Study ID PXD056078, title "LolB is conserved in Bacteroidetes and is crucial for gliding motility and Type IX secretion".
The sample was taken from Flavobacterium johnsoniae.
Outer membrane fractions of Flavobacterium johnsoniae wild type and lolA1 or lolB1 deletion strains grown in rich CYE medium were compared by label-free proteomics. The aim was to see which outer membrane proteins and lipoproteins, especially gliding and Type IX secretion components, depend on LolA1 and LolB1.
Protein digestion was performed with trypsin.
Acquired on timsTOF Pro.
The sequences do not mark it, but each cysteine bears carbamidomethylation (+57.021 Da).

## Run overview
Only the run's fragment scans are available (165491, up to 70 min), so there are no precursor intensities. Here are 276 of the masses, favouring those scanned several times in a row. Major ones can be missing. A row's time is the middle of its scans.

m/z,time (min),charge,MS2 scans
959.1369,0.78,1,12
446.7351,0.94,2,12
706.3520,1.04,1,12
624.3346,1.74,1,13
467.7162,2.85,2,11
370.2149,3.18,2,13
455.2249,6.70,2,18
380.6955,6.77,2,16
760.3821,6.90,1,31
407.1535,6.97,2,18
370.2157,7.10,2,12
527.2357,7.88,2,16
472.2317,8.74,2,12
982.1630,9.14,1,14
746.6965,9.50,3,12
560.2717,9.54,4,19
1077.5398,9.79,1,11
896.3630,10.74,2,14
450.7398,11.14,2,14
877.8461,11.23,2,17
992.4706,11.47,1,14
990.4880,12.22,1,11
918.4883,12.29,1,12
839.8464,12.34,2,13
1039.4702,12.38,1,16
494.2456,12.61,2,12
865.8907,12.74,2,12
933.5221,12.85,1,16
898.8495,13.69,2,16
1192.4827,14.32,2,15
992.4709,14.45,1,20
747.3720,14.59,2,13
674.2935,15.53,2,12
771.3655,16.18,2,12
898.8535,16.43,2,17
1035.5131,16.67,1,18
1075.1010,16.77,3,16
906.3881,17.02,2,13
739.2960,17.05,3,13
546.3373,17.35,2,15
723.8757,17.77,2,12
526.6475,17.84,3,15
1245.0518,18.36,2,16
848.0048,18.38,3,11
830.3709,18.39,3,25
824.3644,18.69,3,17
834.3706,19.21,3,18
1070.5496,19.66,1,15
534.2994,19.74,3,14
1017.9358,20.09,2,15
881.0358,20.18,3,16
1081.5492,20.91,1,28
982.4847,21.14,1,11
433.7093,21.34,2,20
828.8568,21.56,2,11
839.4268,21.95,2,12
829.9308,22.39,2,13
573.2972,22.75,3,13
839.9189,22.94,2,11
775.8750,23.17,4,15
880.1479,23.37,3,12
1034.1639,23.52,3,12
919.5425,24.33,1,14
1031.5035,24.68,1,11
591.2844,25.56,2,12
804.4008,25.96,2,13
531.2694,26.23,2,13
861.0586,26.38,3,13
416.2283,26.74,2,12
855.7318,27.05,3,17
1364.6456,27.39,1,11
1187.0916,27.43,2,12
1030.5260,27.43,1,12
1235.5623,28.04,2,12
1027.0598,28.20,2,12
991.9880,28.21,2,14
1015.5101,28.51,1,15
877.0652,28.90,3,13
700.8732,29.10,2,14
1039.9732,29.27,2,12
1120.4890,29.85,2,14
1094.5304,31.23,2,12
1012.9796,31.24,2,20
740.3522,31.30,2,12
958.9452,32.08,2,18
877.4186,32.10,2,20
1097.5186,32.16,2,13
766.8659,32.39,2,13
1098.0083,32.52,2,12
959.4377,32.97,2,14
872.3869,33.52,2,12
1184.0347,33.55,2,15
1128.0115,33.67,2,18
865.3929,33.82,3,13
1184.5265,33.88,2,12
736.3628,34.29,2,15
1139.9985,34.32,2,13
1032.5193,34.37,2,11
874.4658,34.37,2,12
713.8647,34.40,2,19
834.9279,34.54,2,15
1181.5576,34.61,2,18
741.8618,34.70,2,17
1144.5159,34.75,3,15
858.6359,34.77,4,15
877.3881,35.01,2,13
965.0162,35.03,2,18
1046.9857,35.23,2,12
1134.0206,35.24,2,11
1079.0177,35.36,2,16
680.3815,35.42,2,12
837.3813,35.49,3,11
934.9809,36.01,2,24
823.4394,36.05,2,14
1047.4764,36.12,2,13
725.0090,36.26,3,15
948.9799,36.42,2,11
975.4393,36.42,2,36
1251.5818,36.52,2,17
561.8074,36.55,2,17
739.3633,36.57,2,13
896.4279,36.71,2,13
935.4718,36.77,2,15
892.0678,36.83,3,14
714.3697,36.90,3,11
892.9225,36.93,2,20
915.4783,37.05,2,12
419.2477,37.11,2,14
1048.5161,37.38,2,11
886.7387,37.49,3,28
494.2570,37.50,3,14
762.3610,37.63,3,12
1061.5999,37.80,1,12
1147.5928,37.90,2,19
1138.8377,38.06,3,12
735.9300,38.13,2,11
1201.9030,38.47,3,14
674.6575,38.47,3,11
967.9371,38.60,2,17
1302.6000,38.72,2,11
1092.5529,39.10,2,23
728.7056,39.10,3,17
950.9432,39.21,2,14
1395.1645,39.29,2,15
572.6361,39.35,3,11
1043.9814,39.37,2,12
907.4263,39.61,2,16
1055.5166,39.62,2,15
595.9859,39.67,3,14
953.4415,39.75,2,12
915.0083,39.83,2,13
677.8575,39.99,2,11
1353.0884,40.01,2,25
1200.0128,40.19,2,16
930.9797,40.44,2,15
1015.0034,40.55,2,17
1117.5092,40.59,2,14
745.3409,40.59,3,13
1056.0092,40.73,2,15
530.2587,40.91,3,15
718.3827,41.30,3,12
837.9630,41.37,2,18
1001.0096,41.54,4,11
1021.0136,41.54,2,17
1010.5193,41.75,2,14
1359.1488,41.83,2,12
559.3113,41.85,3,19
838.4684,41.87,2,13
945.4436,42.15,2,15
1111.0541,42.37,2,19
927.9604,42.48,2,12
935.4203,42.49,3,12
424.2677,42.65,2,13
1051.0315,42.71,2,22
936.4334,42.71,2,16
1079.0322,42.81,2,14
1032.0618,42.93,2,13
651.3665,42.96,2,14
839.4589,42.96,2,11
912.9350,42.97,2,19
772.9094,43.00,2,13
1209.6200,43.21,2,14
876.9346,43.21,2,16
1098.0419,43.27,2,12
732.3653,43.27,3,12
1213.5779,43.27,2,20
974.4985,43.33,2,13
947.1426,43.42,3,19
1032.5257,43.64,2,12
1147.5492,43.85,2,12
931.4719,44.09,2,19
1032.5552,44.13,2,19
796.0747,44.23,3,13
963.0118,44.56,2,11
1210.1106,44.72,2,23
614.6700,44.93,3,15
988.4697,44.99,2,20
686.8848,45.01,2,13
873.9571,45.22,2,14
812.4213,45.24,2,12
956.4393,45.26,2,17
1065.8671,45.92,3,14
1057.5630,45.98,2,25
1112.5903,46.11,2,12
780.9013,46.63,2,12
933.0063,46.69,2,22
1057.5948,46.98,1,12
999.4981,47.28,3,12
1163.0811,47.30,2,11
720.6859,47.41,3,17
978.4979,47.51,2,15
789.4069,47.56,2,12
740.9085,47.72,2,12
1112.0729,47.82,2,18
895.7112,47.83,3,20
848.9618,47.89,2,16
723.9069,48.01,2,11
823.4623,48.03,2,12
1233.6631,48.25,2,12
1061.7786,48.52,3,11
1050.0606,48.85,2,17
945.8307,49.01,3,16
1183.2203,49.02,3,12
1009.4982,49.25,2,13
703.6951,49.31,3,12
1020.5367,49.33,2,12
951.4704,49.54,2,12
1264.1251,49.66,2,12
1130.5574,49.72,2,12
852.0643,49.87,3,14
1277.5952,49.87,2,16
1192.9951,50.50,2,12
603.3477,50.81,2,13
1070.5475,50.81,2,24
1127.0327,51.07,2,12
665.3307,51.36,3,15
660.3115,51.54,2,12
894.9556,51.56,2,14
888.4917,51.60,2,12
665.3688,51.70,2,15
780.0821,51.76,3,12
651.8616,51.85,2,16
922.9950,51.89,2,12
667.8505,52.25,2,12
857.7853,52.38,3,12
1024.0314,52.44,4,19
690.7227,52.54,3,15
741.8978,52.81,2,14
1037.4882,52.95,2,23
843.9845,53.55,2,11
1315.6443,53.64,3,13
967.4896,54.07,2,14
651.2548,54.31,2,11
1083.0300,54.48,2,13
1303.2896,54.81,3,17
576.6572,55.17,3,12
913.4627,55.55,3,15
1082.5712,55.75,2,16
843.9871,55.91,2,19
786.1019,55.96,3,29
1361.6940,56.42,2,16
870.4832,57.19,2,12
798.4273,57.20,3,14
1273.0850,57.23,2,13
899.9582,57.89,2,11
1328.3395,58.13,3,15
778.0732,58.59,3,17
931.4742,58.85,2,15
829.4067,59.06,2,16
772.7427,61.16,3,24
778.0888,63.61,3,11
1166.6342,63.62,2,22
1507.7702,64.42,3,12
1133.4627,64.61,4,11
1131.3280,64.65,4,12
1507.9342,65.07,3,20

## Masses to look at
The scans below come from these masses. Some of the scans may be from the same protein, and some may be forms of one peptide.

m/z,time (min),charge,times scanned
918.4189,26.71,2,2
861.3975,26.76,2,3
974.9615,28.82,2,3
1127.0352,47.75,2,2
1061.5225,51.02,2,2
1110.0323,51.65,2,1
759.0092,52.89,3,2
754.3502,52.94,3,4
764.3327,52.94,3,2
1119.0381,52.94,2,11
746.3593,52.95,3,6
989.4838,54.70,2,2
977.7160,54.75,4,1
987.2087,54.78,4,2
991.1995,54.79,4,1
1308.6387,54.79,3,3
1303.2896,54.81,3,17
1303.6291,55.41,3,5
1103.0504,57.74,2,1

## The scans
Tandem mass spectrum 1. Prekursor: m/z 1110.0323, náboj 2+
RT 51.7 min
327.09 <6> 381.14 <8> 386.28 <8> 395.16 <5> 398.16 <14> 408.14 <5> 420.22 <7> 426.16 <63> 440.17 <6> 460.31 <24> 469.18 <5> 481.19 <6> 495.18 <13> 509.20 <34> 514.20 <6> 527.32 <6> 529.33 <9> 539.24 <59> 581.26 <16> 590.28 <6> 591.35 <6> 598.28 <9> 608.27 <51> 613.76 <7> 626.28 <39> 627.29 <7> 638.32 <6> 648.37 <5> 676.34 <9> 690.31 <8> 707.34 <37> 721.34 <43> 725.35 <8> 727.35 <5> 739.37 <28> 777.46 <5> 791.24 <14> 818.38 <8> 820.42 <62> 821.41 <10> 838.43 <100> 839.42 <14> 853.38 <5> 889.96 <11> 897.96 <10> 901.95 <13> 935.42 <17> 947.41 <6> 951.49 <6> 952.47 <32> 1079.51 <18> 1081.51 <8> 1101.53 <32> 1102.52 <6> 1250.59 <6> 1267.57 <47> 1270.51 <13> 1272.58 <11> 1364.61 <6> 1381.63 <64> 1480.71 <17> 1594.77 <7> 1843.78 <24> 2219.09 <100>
Rank 1: D[-18.0106]GGDVISLVNPDDYEGMTVLK
Estimated probability: 0.45
Other contenders: DGGD[-18.0106]VISLVNPDDYEGMTVLK (0.45); none of these (0.10)
From: SusC-like TonB-dependent receptor (Fjoh_4559, A5FB67)
Identified fragments for the first candidate:
  838.43 b9
  1381.63 y12
  426.16 b5
  820.42 b9-18
  539.24 b6
  608.27 b7-18
  1267.57 y11
  721.34 b8-18
  626.28 b7
  1101.53 parent-17^2
  952.47 b10
  739.37 b8
  1843.78 b18-17
  460.31 y4
  1480.71 y13
  598.28 a7
  591.35 y5
  1364.61 y12-17
  327.09 b4
  408.14 internal DYE
  648.37 y6

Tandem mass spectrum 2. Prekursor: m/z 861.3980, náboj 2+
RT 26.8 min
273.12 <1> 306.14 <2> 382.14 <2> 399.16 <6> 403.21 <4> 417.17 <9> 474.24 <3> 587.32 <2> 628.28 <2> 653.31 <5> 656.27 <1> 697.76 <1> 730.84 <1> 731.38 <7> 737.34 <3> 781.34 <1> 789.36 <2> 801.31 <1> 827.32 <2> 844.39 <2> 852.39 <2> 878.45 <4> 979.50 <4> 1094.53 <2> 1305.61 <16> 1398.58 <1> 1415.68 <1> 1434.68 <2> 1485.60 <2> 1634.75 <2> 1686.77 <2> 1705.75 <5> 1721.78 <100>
Rank 1: SGSGQPNDTFGSLAGGNR
Estimated probability: 0.99
Other contenders: none close
From: SusC-like TonB-dependent receptor (Fjoh_4559, A5FB67)
Identified fragments:
  1721.78 parent
  1305.61 y13
  417.17 b5
  731.38 y8
  399.16 b5-18
  653.31 y13^2
  979.50 y10
  878.45 y9
  474.24 y5
  737.34 y15-17^2
  1094.53 y11
  628.28 b7
  1634.75 y17
  789.36 y16^2
  852.39 parent-18^2
  587.32 y6
  827.32 b9-17
  1415.68 y14-18

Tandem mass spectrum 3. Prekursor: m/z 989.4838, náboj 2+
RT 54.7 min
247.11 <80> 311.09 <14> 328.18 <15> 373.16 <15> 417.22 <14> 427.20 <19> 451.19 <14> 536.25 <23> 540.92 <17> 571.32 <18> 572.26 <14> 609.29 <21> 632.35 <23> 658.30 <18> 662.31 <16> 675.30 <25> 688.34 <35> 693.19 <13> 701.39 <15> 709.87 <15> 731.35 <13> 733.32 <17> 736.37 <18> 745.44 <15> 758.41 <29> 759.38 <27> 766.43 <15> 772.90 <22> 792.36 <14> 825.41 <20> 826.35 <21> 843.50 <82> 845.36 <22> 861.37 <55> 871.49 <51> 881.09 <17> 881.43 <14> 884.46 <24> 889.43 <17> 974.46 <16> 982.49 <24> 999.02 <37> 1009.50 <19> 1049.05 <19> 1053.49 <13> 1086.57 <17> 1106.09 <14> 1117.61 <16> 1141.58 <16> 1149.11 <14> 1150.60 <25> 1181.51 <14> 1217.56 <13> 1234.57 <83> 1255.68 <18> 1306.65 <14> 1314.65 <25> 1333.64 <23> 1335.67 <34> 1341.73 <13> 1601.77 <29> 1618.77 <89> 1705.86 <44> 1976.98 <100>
Rank 1: GNSSVSNSQPLYVIDGIPM
Estimated probability: 0.85
Other contenders: none of these (0.15)
From: SusC-like TonB-dependent receptor (Fjoh_4559, A5FB67)
Identified fragments:
  1618.77 b16
  1234.57 b12
  247.11 y2
  861.37 b9
  1601.77 b16-17
  1314.65 y12-18
  1333.64 b13
  427.20 b5-18
  733.32 b8
  1117.61 y10
  701.39 internal PLYVID
  417.22 y4
  1217.56 b12-17
  1053.49 b11-18

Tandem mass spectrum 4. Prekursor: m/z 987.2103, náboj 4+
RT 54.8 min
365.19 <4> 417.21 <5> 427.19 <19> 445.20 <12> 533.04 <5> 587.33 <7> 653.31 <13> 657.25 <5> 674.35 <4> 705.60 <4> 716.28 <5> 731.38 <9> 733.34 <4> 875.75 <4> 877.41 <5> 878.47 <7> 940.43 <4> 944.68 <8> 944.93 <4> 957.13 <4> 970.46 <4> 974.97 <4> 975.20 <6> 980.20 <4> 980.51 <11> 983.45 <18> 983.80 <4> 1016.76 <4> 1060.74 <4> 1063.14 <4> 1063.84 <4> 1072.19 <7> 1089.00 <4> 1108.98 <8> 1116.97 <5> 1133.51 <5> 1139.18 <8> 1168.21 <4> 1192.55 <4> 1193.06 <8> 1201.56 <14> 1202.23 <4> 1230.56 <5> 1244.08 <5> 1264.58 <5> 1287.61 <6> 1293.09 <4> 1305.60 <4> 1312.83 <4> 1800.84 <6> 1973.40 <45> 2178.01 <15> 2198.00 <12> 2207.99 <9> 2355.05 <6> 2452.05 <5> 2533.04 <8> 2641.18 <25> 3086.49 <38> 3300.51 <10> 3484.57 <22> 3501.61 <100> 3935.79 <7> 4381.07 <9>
Rank 1: GNSSVSNSQPLYVIDGIPMLNSGSGQPNDTFGSLAGGNR + a potassium ion in place of a proton (+37.956 Da) (site open)
Estimated probability: 0.40
Other contenders: none of these (0.60)
From: SusC-like TonB-dependent receptor (Fjoh_4559, A5FB67), if the peptide is right
Identified fragments:
  3501.61 y34
  1973.40 parent^2
  2641.18 b26
  3484.57 y34-17
  427.19 b5-18
  653.31 y13^2
  445.20 b5
  3300.51 y32
  731.38 y8
  2207.99 b21-17
  587.33 y6
  1287.61 y13-18
  1800.84 y35^2
  417.21 a5
  716.28 b8-17
  1305.60 y13
  974.97 y20^2
  674.35 y7
  1089.00 y22^2

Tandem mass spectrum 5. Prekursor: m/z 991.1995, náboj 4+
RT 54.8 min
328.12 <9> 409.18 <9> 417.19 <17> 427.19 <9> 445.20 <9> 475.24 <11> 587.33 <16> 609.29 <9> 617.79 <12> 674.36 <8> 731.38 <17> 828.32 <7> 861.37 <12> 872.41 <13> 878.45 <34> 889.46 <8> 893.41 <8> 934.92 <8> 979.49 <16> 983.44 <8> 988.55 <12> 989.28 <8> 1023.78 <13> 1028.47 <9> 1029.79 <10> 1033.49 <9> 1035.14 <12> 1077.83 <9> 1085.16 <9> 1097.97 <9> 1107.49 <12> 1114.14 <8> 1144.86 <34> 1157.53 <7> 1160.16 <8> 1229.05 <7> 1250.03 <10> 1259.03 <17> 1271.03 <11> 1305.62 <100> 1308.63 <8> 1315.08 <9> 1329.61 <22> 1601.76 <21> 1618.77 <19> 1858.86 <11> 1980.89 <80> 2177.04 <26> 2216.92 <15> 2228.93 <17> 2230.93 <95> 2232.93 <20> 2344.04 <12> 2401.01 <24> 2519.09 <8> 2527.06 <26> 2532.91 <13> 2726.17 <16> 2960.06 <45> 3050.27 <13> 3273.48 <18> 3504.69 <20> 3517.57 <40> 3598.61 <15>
Rank 1: GNSSVSNSQPLYVIDGIPM[+15.9949]LNSGSGQPNDTFGSLAGGNR with a calcium ion in place of two protons (+37.947 Da); the site is not settled
Estimated probability: 0.35
Other contenders: none of these (0.65)
From: SusC-like TonB-dependent receptor (Fjoh_4559, A5FB67), if the peptide is right
Identified fragments:
  2230.93 y22
  3517.57 y34
  878.45 y9
  2401.01 y24
  1601.76 b16-17
  1618.77 b16
  731.38 y8
  979.49 y10
  587.33 y6
  3598.61 b36-18
  2344.04 y23
  861.37 b9
  1250.03 y25-17^2
  1315.08 y26^2
  427.19 b5-18
  445.20 b5
  328.12 b4-18
  674.36 y7
  828.32 y17-17^2

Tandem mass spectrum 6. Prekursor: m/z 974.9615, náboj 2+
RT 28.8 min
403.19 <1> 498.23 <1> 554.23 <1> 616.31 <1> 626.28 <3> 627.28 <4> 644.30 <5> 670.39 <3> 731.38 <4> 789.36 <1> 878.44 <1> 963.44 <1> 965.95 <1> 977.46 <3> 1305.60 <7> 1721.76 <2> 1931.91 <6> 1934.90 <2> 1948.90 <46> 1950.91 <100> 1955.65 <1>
Relative to scan 2, the neutral mass is about 227.13 Da heavier. Recurring here: scan 2's y8, y9, y13 and y16^2. Shifted by that mass: that scan's b5 to 644.30 (b7 here).
Rank 1: LNSGSGQPNDTFGSLAGGNR
Estimated probability: 0.90
Other contenders: none close
From: SusC-like TonB-dependent receptor (Fjoh_4559, A5FB67)
Identified fragments:
  1948.90 parent
  1305.60 y13
  644.30 b7
  627.28 b7-17
  731.38 y8
  626.28 b7-18
  1721.76 y18
  965.95 parent-18^2
  498.23 b6-18
  878.44 y9
  789.36 y16^2

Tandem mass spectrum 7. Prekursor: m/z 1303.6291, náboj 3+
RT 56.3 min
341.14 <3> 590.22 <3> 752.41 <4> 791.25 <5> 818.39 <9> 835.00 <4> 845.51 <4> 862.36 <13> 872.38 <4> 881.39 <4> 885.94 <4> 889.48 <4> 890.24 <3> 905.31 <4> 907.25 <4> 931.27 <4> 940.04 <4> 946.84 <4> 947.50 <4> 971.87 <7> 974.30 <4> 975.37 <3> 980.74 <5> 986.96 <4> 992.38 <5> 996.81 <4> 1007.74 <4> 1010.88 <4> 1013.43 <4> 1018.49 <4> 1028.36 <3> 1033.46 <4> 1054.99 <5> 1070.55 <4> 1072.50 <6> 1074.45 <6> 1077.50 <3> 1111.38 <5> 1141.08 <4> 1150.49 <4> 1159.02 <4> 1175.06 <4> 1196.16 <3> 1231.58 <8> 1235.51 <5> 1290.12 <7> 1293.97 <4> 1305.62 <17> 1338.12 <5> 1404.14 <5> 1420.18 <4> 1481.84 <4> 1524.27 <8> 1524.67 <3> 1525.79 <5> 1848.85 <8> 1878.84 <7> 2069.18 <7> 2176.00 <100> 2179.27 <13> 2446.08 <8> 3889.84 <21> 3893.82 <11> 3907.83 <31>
Rank 1: GNSSVSN[+0.9840]SQPLYVIDGIPMLNSGSGQPNDTFGSLAGGNR
Estimated probability: 0.15
Other contenders: GN[+0.9840]SSVSNSQPLYVIDGIPMLNSGSGQPNDTFGSLAGGNR (0.15); GNSSVSNSQ[+0.9840]PLYVIDGIPMLNSGSGQPNDTFGSLAGGNR (0.05); none of these (0.65)
From: SusC-like TonB-dependent receptor (Fjoh_4559, A5FB67), if the peptide is right
Identified fragments for the first candidate:
  1305.62 y13
  862.36 b9
  1231.58 y25^2
  1524.27 y30^2
  1072.50 b11
  1077.50 y11-17

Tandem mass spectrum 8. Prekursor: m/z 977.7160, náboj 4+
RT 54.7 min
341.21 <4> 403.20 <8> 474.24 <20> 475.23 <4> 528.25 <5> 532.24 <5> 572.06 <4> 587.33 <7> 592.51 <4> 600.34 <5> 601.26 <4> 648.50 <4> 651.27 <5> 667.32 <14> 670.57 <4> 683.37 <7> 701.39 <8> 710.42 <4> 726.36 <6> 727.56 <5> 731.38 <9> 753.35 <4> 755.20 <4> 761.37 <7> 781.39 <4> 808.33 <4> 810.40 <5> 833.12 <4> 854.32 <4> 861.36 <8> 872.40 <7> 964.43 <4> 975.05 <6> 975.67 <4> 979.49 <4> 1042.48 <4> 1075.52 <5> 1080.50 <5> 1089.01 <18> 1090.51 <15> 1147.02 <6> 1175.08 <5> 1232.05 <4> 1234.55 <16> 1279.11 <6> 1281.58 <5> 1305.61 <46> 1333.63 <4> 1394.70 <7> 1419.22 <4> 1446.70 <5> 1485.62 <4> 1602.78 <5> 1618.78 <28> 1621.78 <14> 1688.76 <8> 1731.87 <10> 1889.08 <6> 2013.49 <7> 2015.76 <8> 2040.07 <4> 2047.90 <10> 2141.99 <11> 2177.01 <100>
Relative to scan 3, this peptide measures about 1929.88 Da heavier. Shared peaks include that scan's b9, b12, b13 and b16. Moved by the same mass: that scan's y2 to 2177.01 (y22 here).
Rank 1: GNSSVSNSQPLYVIDGIPMLNSGSGQPNDTFGSLAGGNR
Estimated probability: 0.90
Other contenders: none close
From: SusC-like TonB-dependent receptor (Fjoh_4559, A5FB67)
Identified fragments:
  2177.01 y22
  1305.61 y13
  1618.78 b16
  474.24 y5
  1089.01 y22^2
  1234.55 b12
  1731.87 b17
  731.38 y8
  403.20 y4
  861.36 b9
  701.39 internal PLYVID
  587.33 y6
  1279.11 y26-18^2
  1080.50 y22-17^2
  532.24 b6
  1446.70 b14
  979.49 y10
  1333.63 b13

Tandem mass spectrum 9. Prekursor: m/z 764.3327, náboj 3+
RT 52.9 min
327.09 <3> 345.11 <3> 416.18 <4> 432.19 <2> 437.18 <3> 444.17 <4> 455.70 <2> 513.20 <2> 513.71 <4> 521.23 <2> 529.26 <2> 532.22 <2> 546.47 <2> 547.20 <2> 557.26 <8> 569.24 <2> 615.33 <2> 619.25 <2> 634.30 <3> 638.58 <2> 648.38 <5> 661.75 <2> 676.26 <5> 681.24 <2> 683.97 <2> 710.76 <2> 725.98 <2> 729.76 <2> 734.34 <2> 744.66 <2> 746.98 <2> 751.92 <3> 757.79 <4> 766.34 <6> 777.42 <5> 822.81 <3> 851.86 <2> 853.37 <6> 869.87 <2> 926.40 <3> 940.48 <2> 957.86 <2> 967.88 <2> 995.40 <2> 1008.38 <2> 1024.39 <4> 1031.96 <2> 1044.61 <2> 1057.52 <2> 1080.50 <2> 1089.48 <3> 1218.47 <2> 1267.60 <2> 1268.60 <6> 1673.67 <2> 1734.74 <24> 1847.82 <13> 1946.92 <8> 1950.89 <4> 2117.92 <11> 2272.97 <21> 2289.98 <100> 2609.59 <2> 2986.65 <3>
Rank 1: no reliable match

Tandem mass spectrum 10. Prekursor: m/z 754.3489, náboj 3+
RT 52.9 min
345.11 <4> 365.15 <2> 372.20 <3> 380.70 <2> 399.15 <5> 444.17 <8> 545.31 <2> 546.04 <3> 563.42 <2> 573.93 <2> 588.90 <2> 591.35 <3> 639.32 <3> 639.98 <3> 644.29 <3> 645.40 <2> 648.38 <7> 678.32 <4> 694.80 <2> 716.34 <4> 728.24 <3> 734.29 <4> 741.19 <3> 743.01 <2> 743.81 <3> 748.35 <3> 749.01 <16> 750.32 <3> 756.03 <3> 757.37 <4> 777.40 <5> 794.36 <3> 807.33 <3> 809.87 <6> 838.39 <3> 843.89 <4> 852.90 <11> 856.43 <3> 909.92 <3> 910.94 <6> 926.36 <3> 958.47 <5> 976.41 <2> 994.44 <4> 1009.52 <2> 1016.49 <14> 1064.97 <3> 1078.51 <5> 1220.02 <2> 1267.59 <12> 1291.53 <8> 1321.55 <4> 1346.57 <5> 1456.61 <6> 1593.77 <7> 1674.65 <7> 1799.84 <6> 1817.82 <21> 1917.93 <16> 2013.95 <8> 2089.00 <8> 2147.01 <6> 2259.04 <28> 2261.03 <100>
Rank 1: DGGDVISLVNPDDYEGMTVLK with an aluminium ion in place of three protons (+23.958 Da); the site is not settled
Estimated probability: 0.90
Other contenders: none close
From: SusC-like TonB-dependent receptor (Fjoh_4559, A5FB67)
Identified fragments:
  2261.03 parent
  1016.49 y18^2
  852.90 y15^2
  2089.00 y19
  444.17 b5
  1291.53 y11
  2013.95 y18-18
  648.38 y6
  1799.84 y16-18
  777.40 y7
  345.11 b4
  757.37 b8
  843.89 y15-18^2
  1321.55 b13
  743.81 y13-18^2
  748.35 parent-18^3
  644.29 b7
  591.35 y5
  856.43 b9
  694.80 y12-17^2
  380.70 y7-17^2

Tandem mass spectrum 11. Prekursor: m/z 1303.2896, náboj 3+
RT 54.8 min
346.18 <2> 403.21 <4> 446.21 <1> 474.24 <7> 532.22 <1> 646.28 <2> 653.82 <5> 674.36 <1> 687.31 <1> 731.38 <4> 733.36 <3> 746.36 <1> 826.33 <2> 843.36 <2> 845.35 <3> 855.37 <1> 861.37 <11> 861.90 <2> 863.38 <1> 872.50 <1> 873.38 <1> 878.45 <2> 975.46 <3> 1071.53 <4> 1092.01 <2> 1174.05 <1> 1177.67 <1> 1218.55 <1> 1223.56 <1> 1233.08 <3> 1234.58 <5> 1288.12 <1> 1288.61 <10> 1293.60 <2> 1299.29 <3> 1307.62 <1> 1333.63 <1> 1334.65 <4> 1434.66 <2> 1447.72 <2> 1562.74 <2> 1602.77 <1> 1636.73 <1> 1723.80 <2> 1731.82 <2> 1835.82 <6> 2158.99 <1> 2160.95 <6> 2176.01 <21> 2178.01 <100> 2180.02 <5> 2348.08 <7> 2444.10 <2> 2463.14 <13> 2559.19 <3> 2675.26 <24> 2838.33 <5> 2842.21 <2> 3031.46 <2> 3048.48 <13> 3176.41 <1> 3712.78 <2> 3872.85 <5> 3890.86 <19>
Same neutral mass as scan 8, at another charge and at about the same time. The peaks in common include that scan's b9, b12, b13, y4, y5 and y8.
Rank 1: GNSSVSNSQPLYVIDGIPMLNSGSGQPNDTFGSLAGGNR
Estimated probability: 0.90
Other contenders: none close
From: SusC-like TonB-dependent receptor (Fjoh_4559, A5FB67)
Identified fragments:
  861.37 b9
  1288.61 y13-17
  474.24 y5
  1835.82 y19
  1234.58 b12
  403.21 y4
  1071.53 b11
  731.38 y8
  843.36 b9-18
  1723.80 y34-17^2
  646.28 b7
  2444.10 y25-18
  878.45 y9
  1174.05 y24^2
  1288.12 y26^2
  1333.63 b13
  2158.99 y22-18
  674.36 y7

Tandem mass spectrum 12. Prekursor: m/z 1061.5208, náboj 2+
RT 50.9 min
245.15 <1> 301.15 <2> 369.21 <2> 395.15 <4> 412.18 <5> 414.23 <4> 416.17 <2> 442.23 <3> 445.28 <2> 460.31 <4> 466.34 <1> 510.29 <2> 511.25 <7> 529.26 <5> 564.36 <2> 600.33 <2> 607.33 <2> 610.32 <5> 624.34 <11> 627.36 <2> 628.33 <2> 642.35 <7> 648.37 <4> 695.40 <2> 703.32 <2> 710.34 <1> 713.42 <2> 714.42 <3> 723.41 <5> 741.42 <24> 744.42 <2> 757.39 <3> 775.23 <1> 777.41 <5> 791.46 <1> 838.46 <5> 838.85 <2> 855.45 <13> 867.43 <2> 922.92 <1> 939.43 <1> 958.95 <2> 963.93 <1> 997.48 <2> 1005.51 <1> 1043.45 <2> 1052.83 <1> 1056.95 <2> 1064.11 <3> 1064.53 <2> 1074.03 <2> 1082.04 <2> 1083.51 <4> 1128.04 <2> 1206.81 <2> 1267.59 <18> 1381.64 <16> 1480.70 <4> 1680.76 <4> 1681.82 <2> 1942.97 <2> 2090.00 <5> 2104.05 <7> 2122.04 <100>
Rank 1: GGDVISLVNPDDYEGMTVLK
Estimated probability: 0.90
Other contenders: none close
From: SusC-like TonB-dependent receptor (Fjoh_4559, A5FB67)
Identified fragments:
  2122.04 parent
  741.42 b8
  1267.59 y11
  1381.64 y12
  855.45 b9
  624.34 b7-18
  642.35 b7
  511.25 b6-18
  777.41 y7
  723.41 b8-18
  529.26 b6
  1480.70 y13
  648.37 y6
  414.23 a5
  460.31 y4
  442.23 b5
  713.42 a8

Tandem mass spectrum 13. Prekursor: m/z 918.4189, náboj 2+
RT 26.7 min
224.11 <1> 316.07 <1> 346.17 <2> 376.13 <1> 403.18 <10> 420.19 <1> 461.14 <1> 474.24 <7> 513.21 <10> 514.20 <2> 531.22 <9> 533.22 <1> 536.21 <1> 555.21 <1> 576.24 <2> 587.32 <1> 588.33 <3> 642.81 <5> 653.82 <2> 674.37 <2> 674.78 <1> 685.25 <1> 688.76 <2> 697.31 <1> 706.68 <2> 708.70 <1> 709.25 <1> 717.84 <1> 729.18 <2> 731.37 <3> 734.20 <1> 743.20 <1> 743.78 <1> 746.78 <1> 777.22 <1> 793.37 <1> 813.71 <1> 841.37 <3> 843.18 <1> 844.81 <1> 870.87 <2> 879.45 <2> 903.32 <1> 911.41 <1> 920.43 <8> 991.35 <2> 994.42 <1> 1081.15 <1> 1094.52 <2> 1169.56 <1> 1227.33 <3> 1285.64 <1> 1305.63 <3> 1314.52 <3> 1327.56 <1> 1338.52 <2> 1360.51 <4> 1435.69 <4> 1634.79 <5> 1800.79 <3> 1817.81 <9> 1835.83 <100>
Compared with scan 2, this peptide measures about 114.04 Da heavier. The peaks in common include scan 2's y5, y6, y8, y11 and y13. Moved by the same mass: scan 2's b5 to 531.22 (b6 here).
Rank 1: NSGSGQPNDTFGSLAGGNR
Estimated probability: 0.90
Other contenders: none close
From: SusC-like TonB-dependent receptor (Fjoh_4559, A5FB67)
Identified fragments:
  513.21 b6-18
  531.22 b6
  474.24 y5
  1305.63 y13
  731.37 y8
  1094.52 y11
  514.20 b6-17
  674.37 y7
  587.32 y6

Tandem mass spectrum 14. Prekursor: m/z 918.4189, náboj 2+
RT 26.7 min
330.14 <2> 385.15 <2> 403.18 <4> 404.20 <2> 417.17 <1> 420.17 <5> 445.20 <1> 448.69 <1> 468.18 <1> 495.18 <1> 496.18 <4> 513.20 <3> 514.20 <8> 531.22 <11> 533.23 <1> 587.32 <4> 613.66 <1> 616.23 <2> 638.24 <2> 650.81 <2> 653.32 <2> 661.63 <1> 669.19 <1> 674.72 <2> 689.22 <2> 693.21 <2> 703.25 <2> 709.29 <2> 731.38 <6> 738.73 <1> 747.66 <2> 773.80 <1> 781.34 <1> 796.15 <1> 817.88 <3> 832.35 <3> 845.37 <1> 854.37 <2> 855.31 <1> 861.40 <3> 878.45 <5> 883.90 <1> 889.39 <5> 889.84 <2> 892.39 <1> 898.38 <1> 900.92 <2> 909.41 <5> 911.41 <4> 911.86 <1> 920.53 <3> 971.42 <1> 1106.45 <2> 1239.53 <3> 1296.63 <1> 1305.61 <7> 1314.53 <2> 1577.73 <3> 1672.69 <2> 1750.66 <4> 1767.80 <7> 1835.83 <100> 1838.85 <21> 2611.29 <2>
The same precursor as scan 13 and at about the same time. Recurring here: scan 13's b6, y6, y8 and y13.
Rank 1: NSGSGQPNDTFGSLAGGNR
Estimated probability: 0.90
Other contenders: none close
From: SusC-like TonB-dependent receptor (Fjoh_4559, A5FB67)
Identified fragments:
  1835.83 parent
  531.22 b6
  514.20 b6-17
  1305.61 y13
  731.38 y8
  878.45 y9
  909.41 parent-18^2
  587.32 y6
  1577.73 y16
  513.20 b6-18
  817.88 y17^2
  861.40 y18^2
  653.32 y13^2

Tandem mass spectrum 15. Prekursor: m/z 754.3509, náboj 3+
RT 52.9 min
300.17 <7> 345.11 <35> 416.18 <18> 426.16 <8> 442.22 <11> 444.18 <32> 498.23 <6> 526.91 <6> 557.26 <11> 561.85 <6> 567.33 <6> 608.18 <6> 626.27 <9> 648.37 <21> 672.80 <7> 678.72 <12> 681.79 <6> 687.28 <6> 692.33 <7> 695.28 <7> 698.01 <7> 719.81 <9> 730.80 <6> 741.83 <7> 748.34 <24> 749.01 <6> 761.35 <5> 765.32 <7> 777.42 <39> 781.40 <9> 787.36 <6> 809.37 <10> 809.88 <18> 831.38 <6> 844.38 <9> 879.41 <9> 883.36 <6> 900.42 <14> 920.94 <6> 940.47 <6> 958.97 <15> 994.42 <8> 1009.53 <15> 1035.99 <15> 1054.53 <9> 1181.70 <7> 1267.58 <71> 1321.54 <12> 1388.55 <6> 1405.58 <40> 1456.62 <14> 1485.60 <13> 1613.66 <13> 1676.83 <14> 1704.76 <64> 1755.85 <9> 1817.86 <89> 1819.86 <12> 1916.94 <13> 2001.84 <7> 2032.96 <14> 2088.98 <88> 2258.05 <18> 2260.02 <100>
Same precursor as scan 10 and at about the same time. A modification may sit on another residue here, which would move the fragments between the two sites. The peaks in common include that scan's b4, b5, b13, y6, y7 and y19.
Rank 1: DGGDVISLVNPDDYEGMTVLK, carrying an aluminium ion in place of three protons (+23.958 Da) at an undetermined site
Estimated probability: 0.90
Other contenders: none close
From: SusC-like TonB-dependent receptor (Fjoh_4559, A5FB67)
Identified fragments:
  1817.86 y16
  2088.98 y19
  1704.76 y15
  1405.58 y12
  777.42 y7
  345.11 b4
  444.18 b5
  748.34 parent-18^3
  648.37 y6
  958.97 y17^2
  1035.99 y19-18^2
  900.42 y16-18^2
  1916.94 y17
  1613.66 b15
  1321.54 b13
  557.26 b6
  809.37 y14^2
  626.27 b7-18
  844.38 y15-17^2
  426.16 b5-18
  2001.84 b19
  1388.55 y12-17
  940.47 y8

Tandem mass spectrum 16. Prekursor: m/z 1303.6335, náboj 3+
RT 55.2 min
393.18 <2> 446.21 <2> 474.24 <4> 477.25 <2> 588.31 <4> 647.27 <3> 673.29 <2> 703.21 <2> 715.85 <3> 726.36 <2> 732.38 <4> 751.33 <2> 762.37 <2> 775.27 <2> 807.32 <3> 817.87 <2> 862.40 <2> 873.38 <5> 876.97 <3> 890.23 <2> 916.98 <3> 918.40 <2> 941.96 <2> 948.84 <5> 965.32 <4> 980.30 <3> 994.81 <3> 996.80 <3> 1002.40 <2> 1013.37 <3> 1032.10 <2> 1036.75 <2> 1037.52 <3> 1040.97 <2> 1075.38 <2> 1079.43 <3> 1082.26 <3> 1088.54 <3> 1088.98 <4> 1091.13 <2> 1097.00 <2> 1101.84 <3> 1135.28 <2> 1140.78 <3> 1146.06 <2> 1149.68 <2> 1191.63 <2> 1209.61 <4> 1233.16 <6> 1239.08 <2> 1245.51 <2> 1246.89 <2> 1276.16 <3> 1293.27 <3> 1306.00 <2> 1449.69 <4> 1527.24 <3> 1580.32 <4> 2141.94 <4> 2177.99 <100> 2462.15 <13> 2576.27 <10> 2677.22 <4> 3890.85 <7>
Rank 1: no peptide assigned

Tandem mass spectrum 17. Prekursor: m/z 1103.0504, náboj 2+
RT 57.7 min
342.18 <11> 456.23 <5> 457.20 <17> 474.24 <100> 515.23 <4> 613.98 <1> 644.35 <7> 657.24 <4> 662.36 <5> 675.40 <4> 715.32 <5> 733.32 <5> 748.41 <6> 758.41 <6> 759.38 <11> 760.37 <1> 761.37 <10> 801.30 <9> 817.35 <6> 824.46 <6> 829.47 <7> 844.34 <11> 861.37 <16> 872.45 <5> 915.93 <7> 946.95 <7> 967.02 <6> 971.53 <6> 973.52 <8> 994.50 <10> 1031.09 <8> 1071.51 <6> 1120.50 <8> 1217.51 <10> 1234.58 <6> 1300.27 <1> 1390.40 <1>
Relative to scan 3, the neutral mass is about 227.13 Da heavier. The peaks in common include scan 3's b8, b9 and b12. Moved by the same mass: that scan's y2 to 474.24 (y4 here), y4 to 644.35 (y6 here).
Rank 1: GNSSVSNSQPLYVIDGIPMLN
Estimated probability: 0.90
Other contenders: none close
From: SusC-like TonB-dependent receptor (Fjoh_4559, A5FB67)
Identified fragments:
  474.24 y4
  861.37 b9
  844.34 b9-17
  759.38 y7
  644.35 y6
  1234.58 b12
  971.53 y9
  1071.51 b11
  733.32 b8
  715.32 b8-18
  872.45 y8

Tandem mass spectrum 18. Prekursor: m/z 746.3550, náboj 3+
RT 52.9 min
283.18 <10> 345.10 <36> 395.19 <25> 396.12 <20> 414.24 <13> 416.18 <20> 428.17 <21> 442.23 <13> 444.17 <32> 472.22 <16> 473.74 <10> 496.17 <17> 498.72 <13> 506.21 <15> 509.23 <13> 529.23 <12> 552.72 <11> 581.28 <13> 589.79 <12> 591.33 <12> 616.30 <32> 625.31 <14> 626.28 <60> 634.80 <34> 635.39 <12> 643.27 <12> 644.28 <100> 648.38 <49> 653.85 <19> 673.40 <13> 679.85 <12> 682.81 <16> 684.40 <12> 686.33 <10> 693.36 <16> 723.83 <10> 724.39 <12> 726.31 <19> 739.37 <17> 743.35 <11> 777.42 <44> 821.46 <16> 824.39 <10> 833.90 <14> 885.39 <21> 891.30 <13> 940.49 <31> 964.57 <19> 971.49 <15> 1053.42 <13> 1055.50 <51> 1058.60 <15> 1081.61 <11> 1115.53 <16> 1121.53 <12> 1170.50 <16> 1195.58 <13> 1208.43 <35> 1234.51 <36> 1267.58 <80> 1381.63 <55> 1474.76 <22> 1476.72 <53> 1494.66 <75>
Compared with scan 10, the neutral mass is about 23.98 Da lighter. The peaks in common include that scan's b4, b5, b7, y6 and y7.
Rank 1: DGGDVISLVNPDDYEGMTVLK
Estimated probability: 0.90
Other contenders: none close
From: SusC-like TonB-dependent receptor (Fjoh_4559, A5FB67)
Identified fragments:
  644.28 b7
  1267.58 y11
  626.28 b7-18
  1381.63 y12
  1055.50 y9
  648.38 y6
  777.42 y7
  345.10 b4
  616.30 a7
  444.17 b5
  940.49 y8
  416.18 a5
  739.37 b8-18
  682.81 y12-17^2

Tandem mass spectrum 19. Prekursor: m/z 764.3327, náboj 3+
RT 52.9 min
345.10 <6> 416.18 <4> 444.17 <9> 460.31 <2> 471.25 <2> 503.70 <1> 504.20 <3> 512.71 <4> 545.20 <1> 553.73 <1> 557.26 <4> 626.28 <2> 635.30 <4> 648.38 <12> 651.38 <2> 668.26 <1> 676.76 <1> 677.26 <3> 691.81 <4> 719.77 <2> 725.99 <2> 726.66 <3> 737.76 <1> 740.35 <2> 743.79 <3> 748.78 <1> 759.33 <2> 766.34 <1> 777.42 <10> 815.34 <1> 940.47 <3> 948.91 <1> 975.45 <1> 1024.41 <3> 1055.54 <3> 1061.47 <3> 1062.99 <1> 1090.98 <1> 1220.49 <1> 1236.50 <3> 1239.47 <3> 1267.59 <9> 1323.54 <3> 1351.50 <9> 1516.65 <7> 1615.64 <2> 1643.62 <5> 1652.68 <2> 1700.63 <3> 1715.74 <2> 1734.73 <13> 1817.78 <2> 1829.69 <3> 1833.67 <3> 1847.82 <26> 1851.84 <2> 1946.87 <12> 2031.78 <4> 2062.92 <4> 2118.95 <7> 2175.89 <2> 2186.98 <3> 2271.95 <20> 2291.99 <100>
Rank 1: DGGDVISLVNP[+15.9949]DDYEGMTVLK, carrying a calcium ion in place of two protons (+37.947 Da) at an undetermined site
Estimated probability: 0.35
Other contenders: none of these (0.65)
From: SusC-like TonB-dependent receptor (Fjoh_4559, A5FB67), if the peptide is right
Identified fragments:
  1847.82 y16
  1734.73 y15
  648.38 y6
  1946.87 y17
  777.42 y7
  444.17 b5
  1351.50 b13
  2118.95 y19
  1516.65 y13-18
  345.10 b4
  1643.62 b15
  557.26 b6
  2031.78 b19
  940.47 y8
  1236.50 b12
  1700.63 b16
  725.99 y20^3
  460.31 y4
  626.28 b7-18
  1615.64 a15
  815.34 y14-18^2

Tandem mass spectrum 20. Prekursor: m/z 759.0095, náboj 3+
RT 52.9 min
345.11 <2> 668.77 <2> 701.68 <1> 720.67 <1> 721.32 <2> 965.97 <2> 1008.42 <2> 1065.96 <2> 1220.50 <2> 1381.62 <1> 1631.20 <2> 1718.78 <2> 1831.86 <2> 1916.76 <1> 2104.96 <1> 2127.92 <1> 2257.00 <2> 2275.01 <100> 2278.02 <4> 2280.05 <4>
Rank 1: unknown

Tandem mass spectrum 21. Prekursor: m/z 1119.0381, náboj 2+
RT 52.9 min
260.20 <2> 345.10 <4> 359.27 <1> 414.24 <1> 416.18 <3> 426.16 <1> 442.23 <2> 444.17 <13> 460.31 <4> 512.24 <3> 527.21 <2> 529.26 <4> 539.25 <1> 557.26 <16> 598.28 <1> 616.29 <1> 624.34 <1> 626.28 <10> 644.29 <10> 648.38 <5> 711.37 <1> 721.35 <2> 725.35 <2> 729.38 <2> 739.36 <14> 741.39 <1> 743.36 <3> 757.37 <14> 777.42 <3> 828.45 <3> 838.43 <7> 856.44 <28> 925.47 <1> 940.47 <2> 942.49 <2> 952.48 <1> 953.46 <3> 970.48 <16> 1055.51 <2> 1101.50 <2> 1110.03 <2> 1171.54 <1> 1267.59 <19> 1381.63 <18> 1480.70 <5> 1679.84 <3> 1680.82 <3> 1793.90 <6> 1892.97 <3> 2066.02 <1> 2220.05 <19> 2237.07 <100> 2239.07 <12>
The same neutral mass as scan 18, in a different charge state and at about the same time. The peaks in common include that scan's b4, b5, b7, y6, y7, y9, y11 and y12.
Rank 1: DGGDVISLVNPDDYEGMTVLK
Estimated probability: 0.99
Other contenders: none close
From: SusC-like TonB-dependent receptor (Fjoh_4559, A5FB67)
Identified fragments:
  2237.07 parent
  856.44 b9
  1267.59 y11
  1381.63 y12
  557.26 b6
  970.48 b10
  739.36 b8-18
  757.37 b8
  444.17 b5
  626.28 b7-18
  644.29 b7
  838.43 b9-18
  1793.90 y16
  1480.70 y13
  648.38 y6
  345.10 b4
  529.26 a6
  460.31 y4
  416.18 a5
  777.42 y7
  1892.97 y17
  953.46 b10-17
  828.45 a9
  1680.82 y15
  942.49 a10
  729.38 a8
  1055.51 y9
  1110.03 parent-18^2
  260.20 y2
  426.16 b5-18
  359.27 y3
  539.25 b6-18
  952.48 b10-18
  616.29 a7

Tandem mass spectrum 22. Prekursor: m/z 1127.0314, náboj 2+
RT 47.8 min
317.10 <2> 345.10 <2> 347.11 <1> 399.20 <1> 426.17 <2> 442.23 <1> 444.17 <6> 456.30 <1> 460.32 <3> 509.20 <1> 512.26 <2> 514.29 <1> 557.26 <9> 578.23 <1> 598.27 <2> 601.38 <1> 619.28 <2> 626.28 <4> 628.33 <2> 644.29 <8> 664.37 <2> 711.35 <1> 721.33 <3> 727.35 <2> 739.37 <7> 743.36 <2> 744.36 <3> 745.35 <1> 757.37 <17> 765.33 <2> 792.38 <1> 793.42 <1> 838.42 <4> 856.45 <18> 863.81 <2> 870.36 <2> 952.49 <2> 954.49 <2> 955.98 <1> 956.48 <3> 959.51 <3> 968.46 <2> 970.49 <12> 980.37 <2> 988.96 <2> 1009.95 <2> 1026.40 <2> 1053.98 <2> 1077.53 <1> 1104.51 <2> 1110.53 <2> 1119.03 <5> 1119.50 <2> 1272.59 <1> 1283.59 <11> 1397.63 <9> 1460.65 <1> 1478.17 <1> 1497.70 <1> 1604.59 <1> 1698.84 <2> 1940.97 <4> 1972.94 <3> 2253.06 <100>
Against scan 21, this peptide measures about 15.99 Da heavier. Shared peaks include that scan's b4, b5, b6, b7, b8, b9, b10 and y4. Moved by the same mass: scan 21's y6 to 664.37, y7 to 793.42, y11 to 1283.59, y12 to 1397.63.
Rank 1: DGGDVISLVNPDDYEGM[+15.9949]TVLK
Estimated probability: 0.99
Other contenders: none close
From: SusC-like TonB-dependent receptor (Fjoh_4559, A5FB67)
Identified fragments:
  2253.06 parent
  856.45 b9
  757.37 b8
  970.49 b10
  1283.59 y11
  557.26 b6
  1397.63 y12
  644.29 b7
  739.37 b8-18
  444.17 b5
  838.42 b9-18
  626.28 b7-18
  460.32 y4
  956.48 y8
  345.10 b4
  664.37 y6
  952.49 b10-18
  426.17 b5-18
  793.42 y7
  1460.65 b14

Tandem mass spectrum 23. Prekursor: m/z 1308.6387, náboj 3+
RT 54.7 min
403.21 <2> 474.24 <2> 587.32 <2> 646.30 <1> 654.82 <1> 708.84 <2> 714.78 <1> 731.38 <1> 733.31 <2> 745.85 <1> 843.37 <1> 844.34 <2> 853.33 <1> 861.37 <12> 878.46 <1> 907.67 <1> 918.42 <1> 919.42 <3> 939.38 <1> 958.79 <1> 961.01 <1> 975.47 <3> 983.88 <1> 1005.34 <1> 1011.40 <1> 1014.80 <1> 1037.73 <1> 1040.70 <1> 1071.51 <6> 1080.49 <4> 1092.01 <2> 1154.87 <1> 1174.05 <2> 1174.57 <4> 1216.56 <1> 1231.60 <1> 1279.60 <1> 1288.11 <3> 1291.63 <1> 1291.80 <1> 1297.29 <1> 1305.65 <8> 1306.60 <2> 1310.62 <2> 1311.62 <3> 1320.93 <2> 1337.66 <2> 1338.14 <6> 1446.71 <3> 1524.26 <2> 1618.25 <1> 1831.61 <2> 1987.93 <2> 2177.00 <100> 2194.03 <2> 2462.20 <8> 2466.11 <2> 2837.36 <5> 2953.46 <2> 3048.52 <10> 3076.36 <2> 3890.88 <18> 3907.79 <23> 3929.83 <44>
Compared with scan 11, this peptide measures about 16.05 Da heavier. Recurring here: that scan's b9, b11, y4, y5, y8 and y9.
Rank 1: GNSSVSNSQPLYVIDGIPM[+15.9949]LNSGSGQPNDTFGSLAGGNR
Estimated probability: 0.90
Other contenders: none close
From: SusC-like TonB-dependent receptor (Fjoh_4559, A5FB67)
Identified fragments:
  861.37 b9
  1071.51 b11
  1446.71 b14
  733.31 b8
  474.24 y5
  587.32 y6
  844.34 b9-17
  403.21 y4
  708.84 y14-17^2
  731.38 y8
  878.46 y9
  745.85 y15^2
  843.37 b9-18
  1216.56 b12-18
  918.42 y19^2

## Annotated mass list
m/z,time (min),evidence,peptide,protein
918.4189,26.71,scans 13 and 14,NSGSGQPNDTFGSLAGGNR,SusC-like TonB-dependent receptor (A5FB67)
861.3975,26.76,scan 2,SGSGQPNDTFGSLAGGNR,SusC-like TonB-dependent receptor (A5FB67)
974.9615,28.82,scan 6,LNSGSGQPNDTFGSLAGGNR,SusC-like TonB-dependent receptor (A5FB67)
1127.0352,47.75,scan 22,DGGDVISLVNPDDYEGM[+15.9949]TVLK,SusC-like TonB-dependent receptor (A5FB67)
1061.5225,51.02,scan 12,GGDVISLVNPDDYEGMTVLK,SusC-like TonB-dependent receptor (A5FB67)
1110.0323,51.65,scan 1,D[-18.0106]GGDVISLVNPDDYEGMTVLK (site uncertain),SusC-like TonB-dependent receptor (A5FB67)
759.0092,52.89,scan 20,unknown,-
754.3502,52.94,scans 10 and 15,"DGGDVISLVNPDDYEGMTVLK plus an aluminium ion in place of three protons (+23.958 Da), site not determined",SusC-like TonB-dependent receptor (A5FB67)
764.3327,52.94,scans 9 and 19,DGGDVISLVNP[+15.9949]DDYEGMTVLK + a calcium ion in place of two protons (+37.947 Da) (site open) (only a guess),"SusC-like TonB-dependent receptor (A5FB67), if the peptide is right"
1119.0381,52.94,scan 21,DGGDVISLVNPDDYEGMTVLK,SusC-like TonB-dependent receptor (A5FB67)
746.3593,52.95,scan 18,DGGDVISLVNPDDYEGMTVLK,SusC-like TonB-dependent receptor (A5FB67)
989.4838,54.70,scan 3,GNSSVSNSQPLYVIDGIPM,SusC-like TonB-dependent receptor (A5FB67)
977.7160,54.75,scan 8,GNSSVSNSQPLYVIDGIPMLNSGSGQPNDTFGSLAGGNR,SusC-like TonB-dependent receptor (A5FB67)
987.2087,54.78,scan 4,GNSSVSNSQPLYVIDGIPMLNSGSGQPNDTFGSLAGGNR with a potassium ion in place of a proton (+37.956 Da) (unlocalised) (only a guess),"SusC-like TonB-dependent receptor (A5FB67), if the peptide is right"
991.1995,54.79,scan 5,"GNSSVSNSQPLYVIDGIPM[+15.9949]LNSGSGQPNDTFGSLAGGNR plus a calcium ion in place of two protons (+37.947 Da), site not determined (only a guess)","SusC-like TonB-dependent receptor (A5FB67), if the peptide is right"
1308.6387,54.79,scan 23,GNSSVSNSQPLYVIDGIPM[+15.9949]LNSGSGQPNDTFGSLAGGNR,SusC-like TonB-dependent receptor (A5FB67)
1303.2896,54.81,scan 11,GNSSVSNSQPLYVIDGIPMLNSGSGQPNDTFGSLAGGNR,SusC-like TonB-dependent receptor (A5FB67)
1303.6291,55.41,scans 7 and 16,GNSSVSN[+0.9840]SQPLYVIDGIPMLNSGSGQPNDTFGSLAGGNR (only a guess),"SusC-like TonB-dependent receptor (A5FB67), if the peptide is right"
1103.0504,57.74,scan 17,GNSSVSNSQPLYVIDGIPMLN,SusC-like TonB-dependent receptor (A5FB67)

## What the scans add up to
- Scans 1, 2, 3, 6, 8, 10, 11, 12, 13, 14, 15, 17, 18, 21, 22 and 23: 8 peptides of SusC-like TonB-dependent receptor (Fjoh_4559, A5FB67). These scans cover residues 167-226 of its 1010 residues. Scans 4, 5, 7 and 19 may belong here too.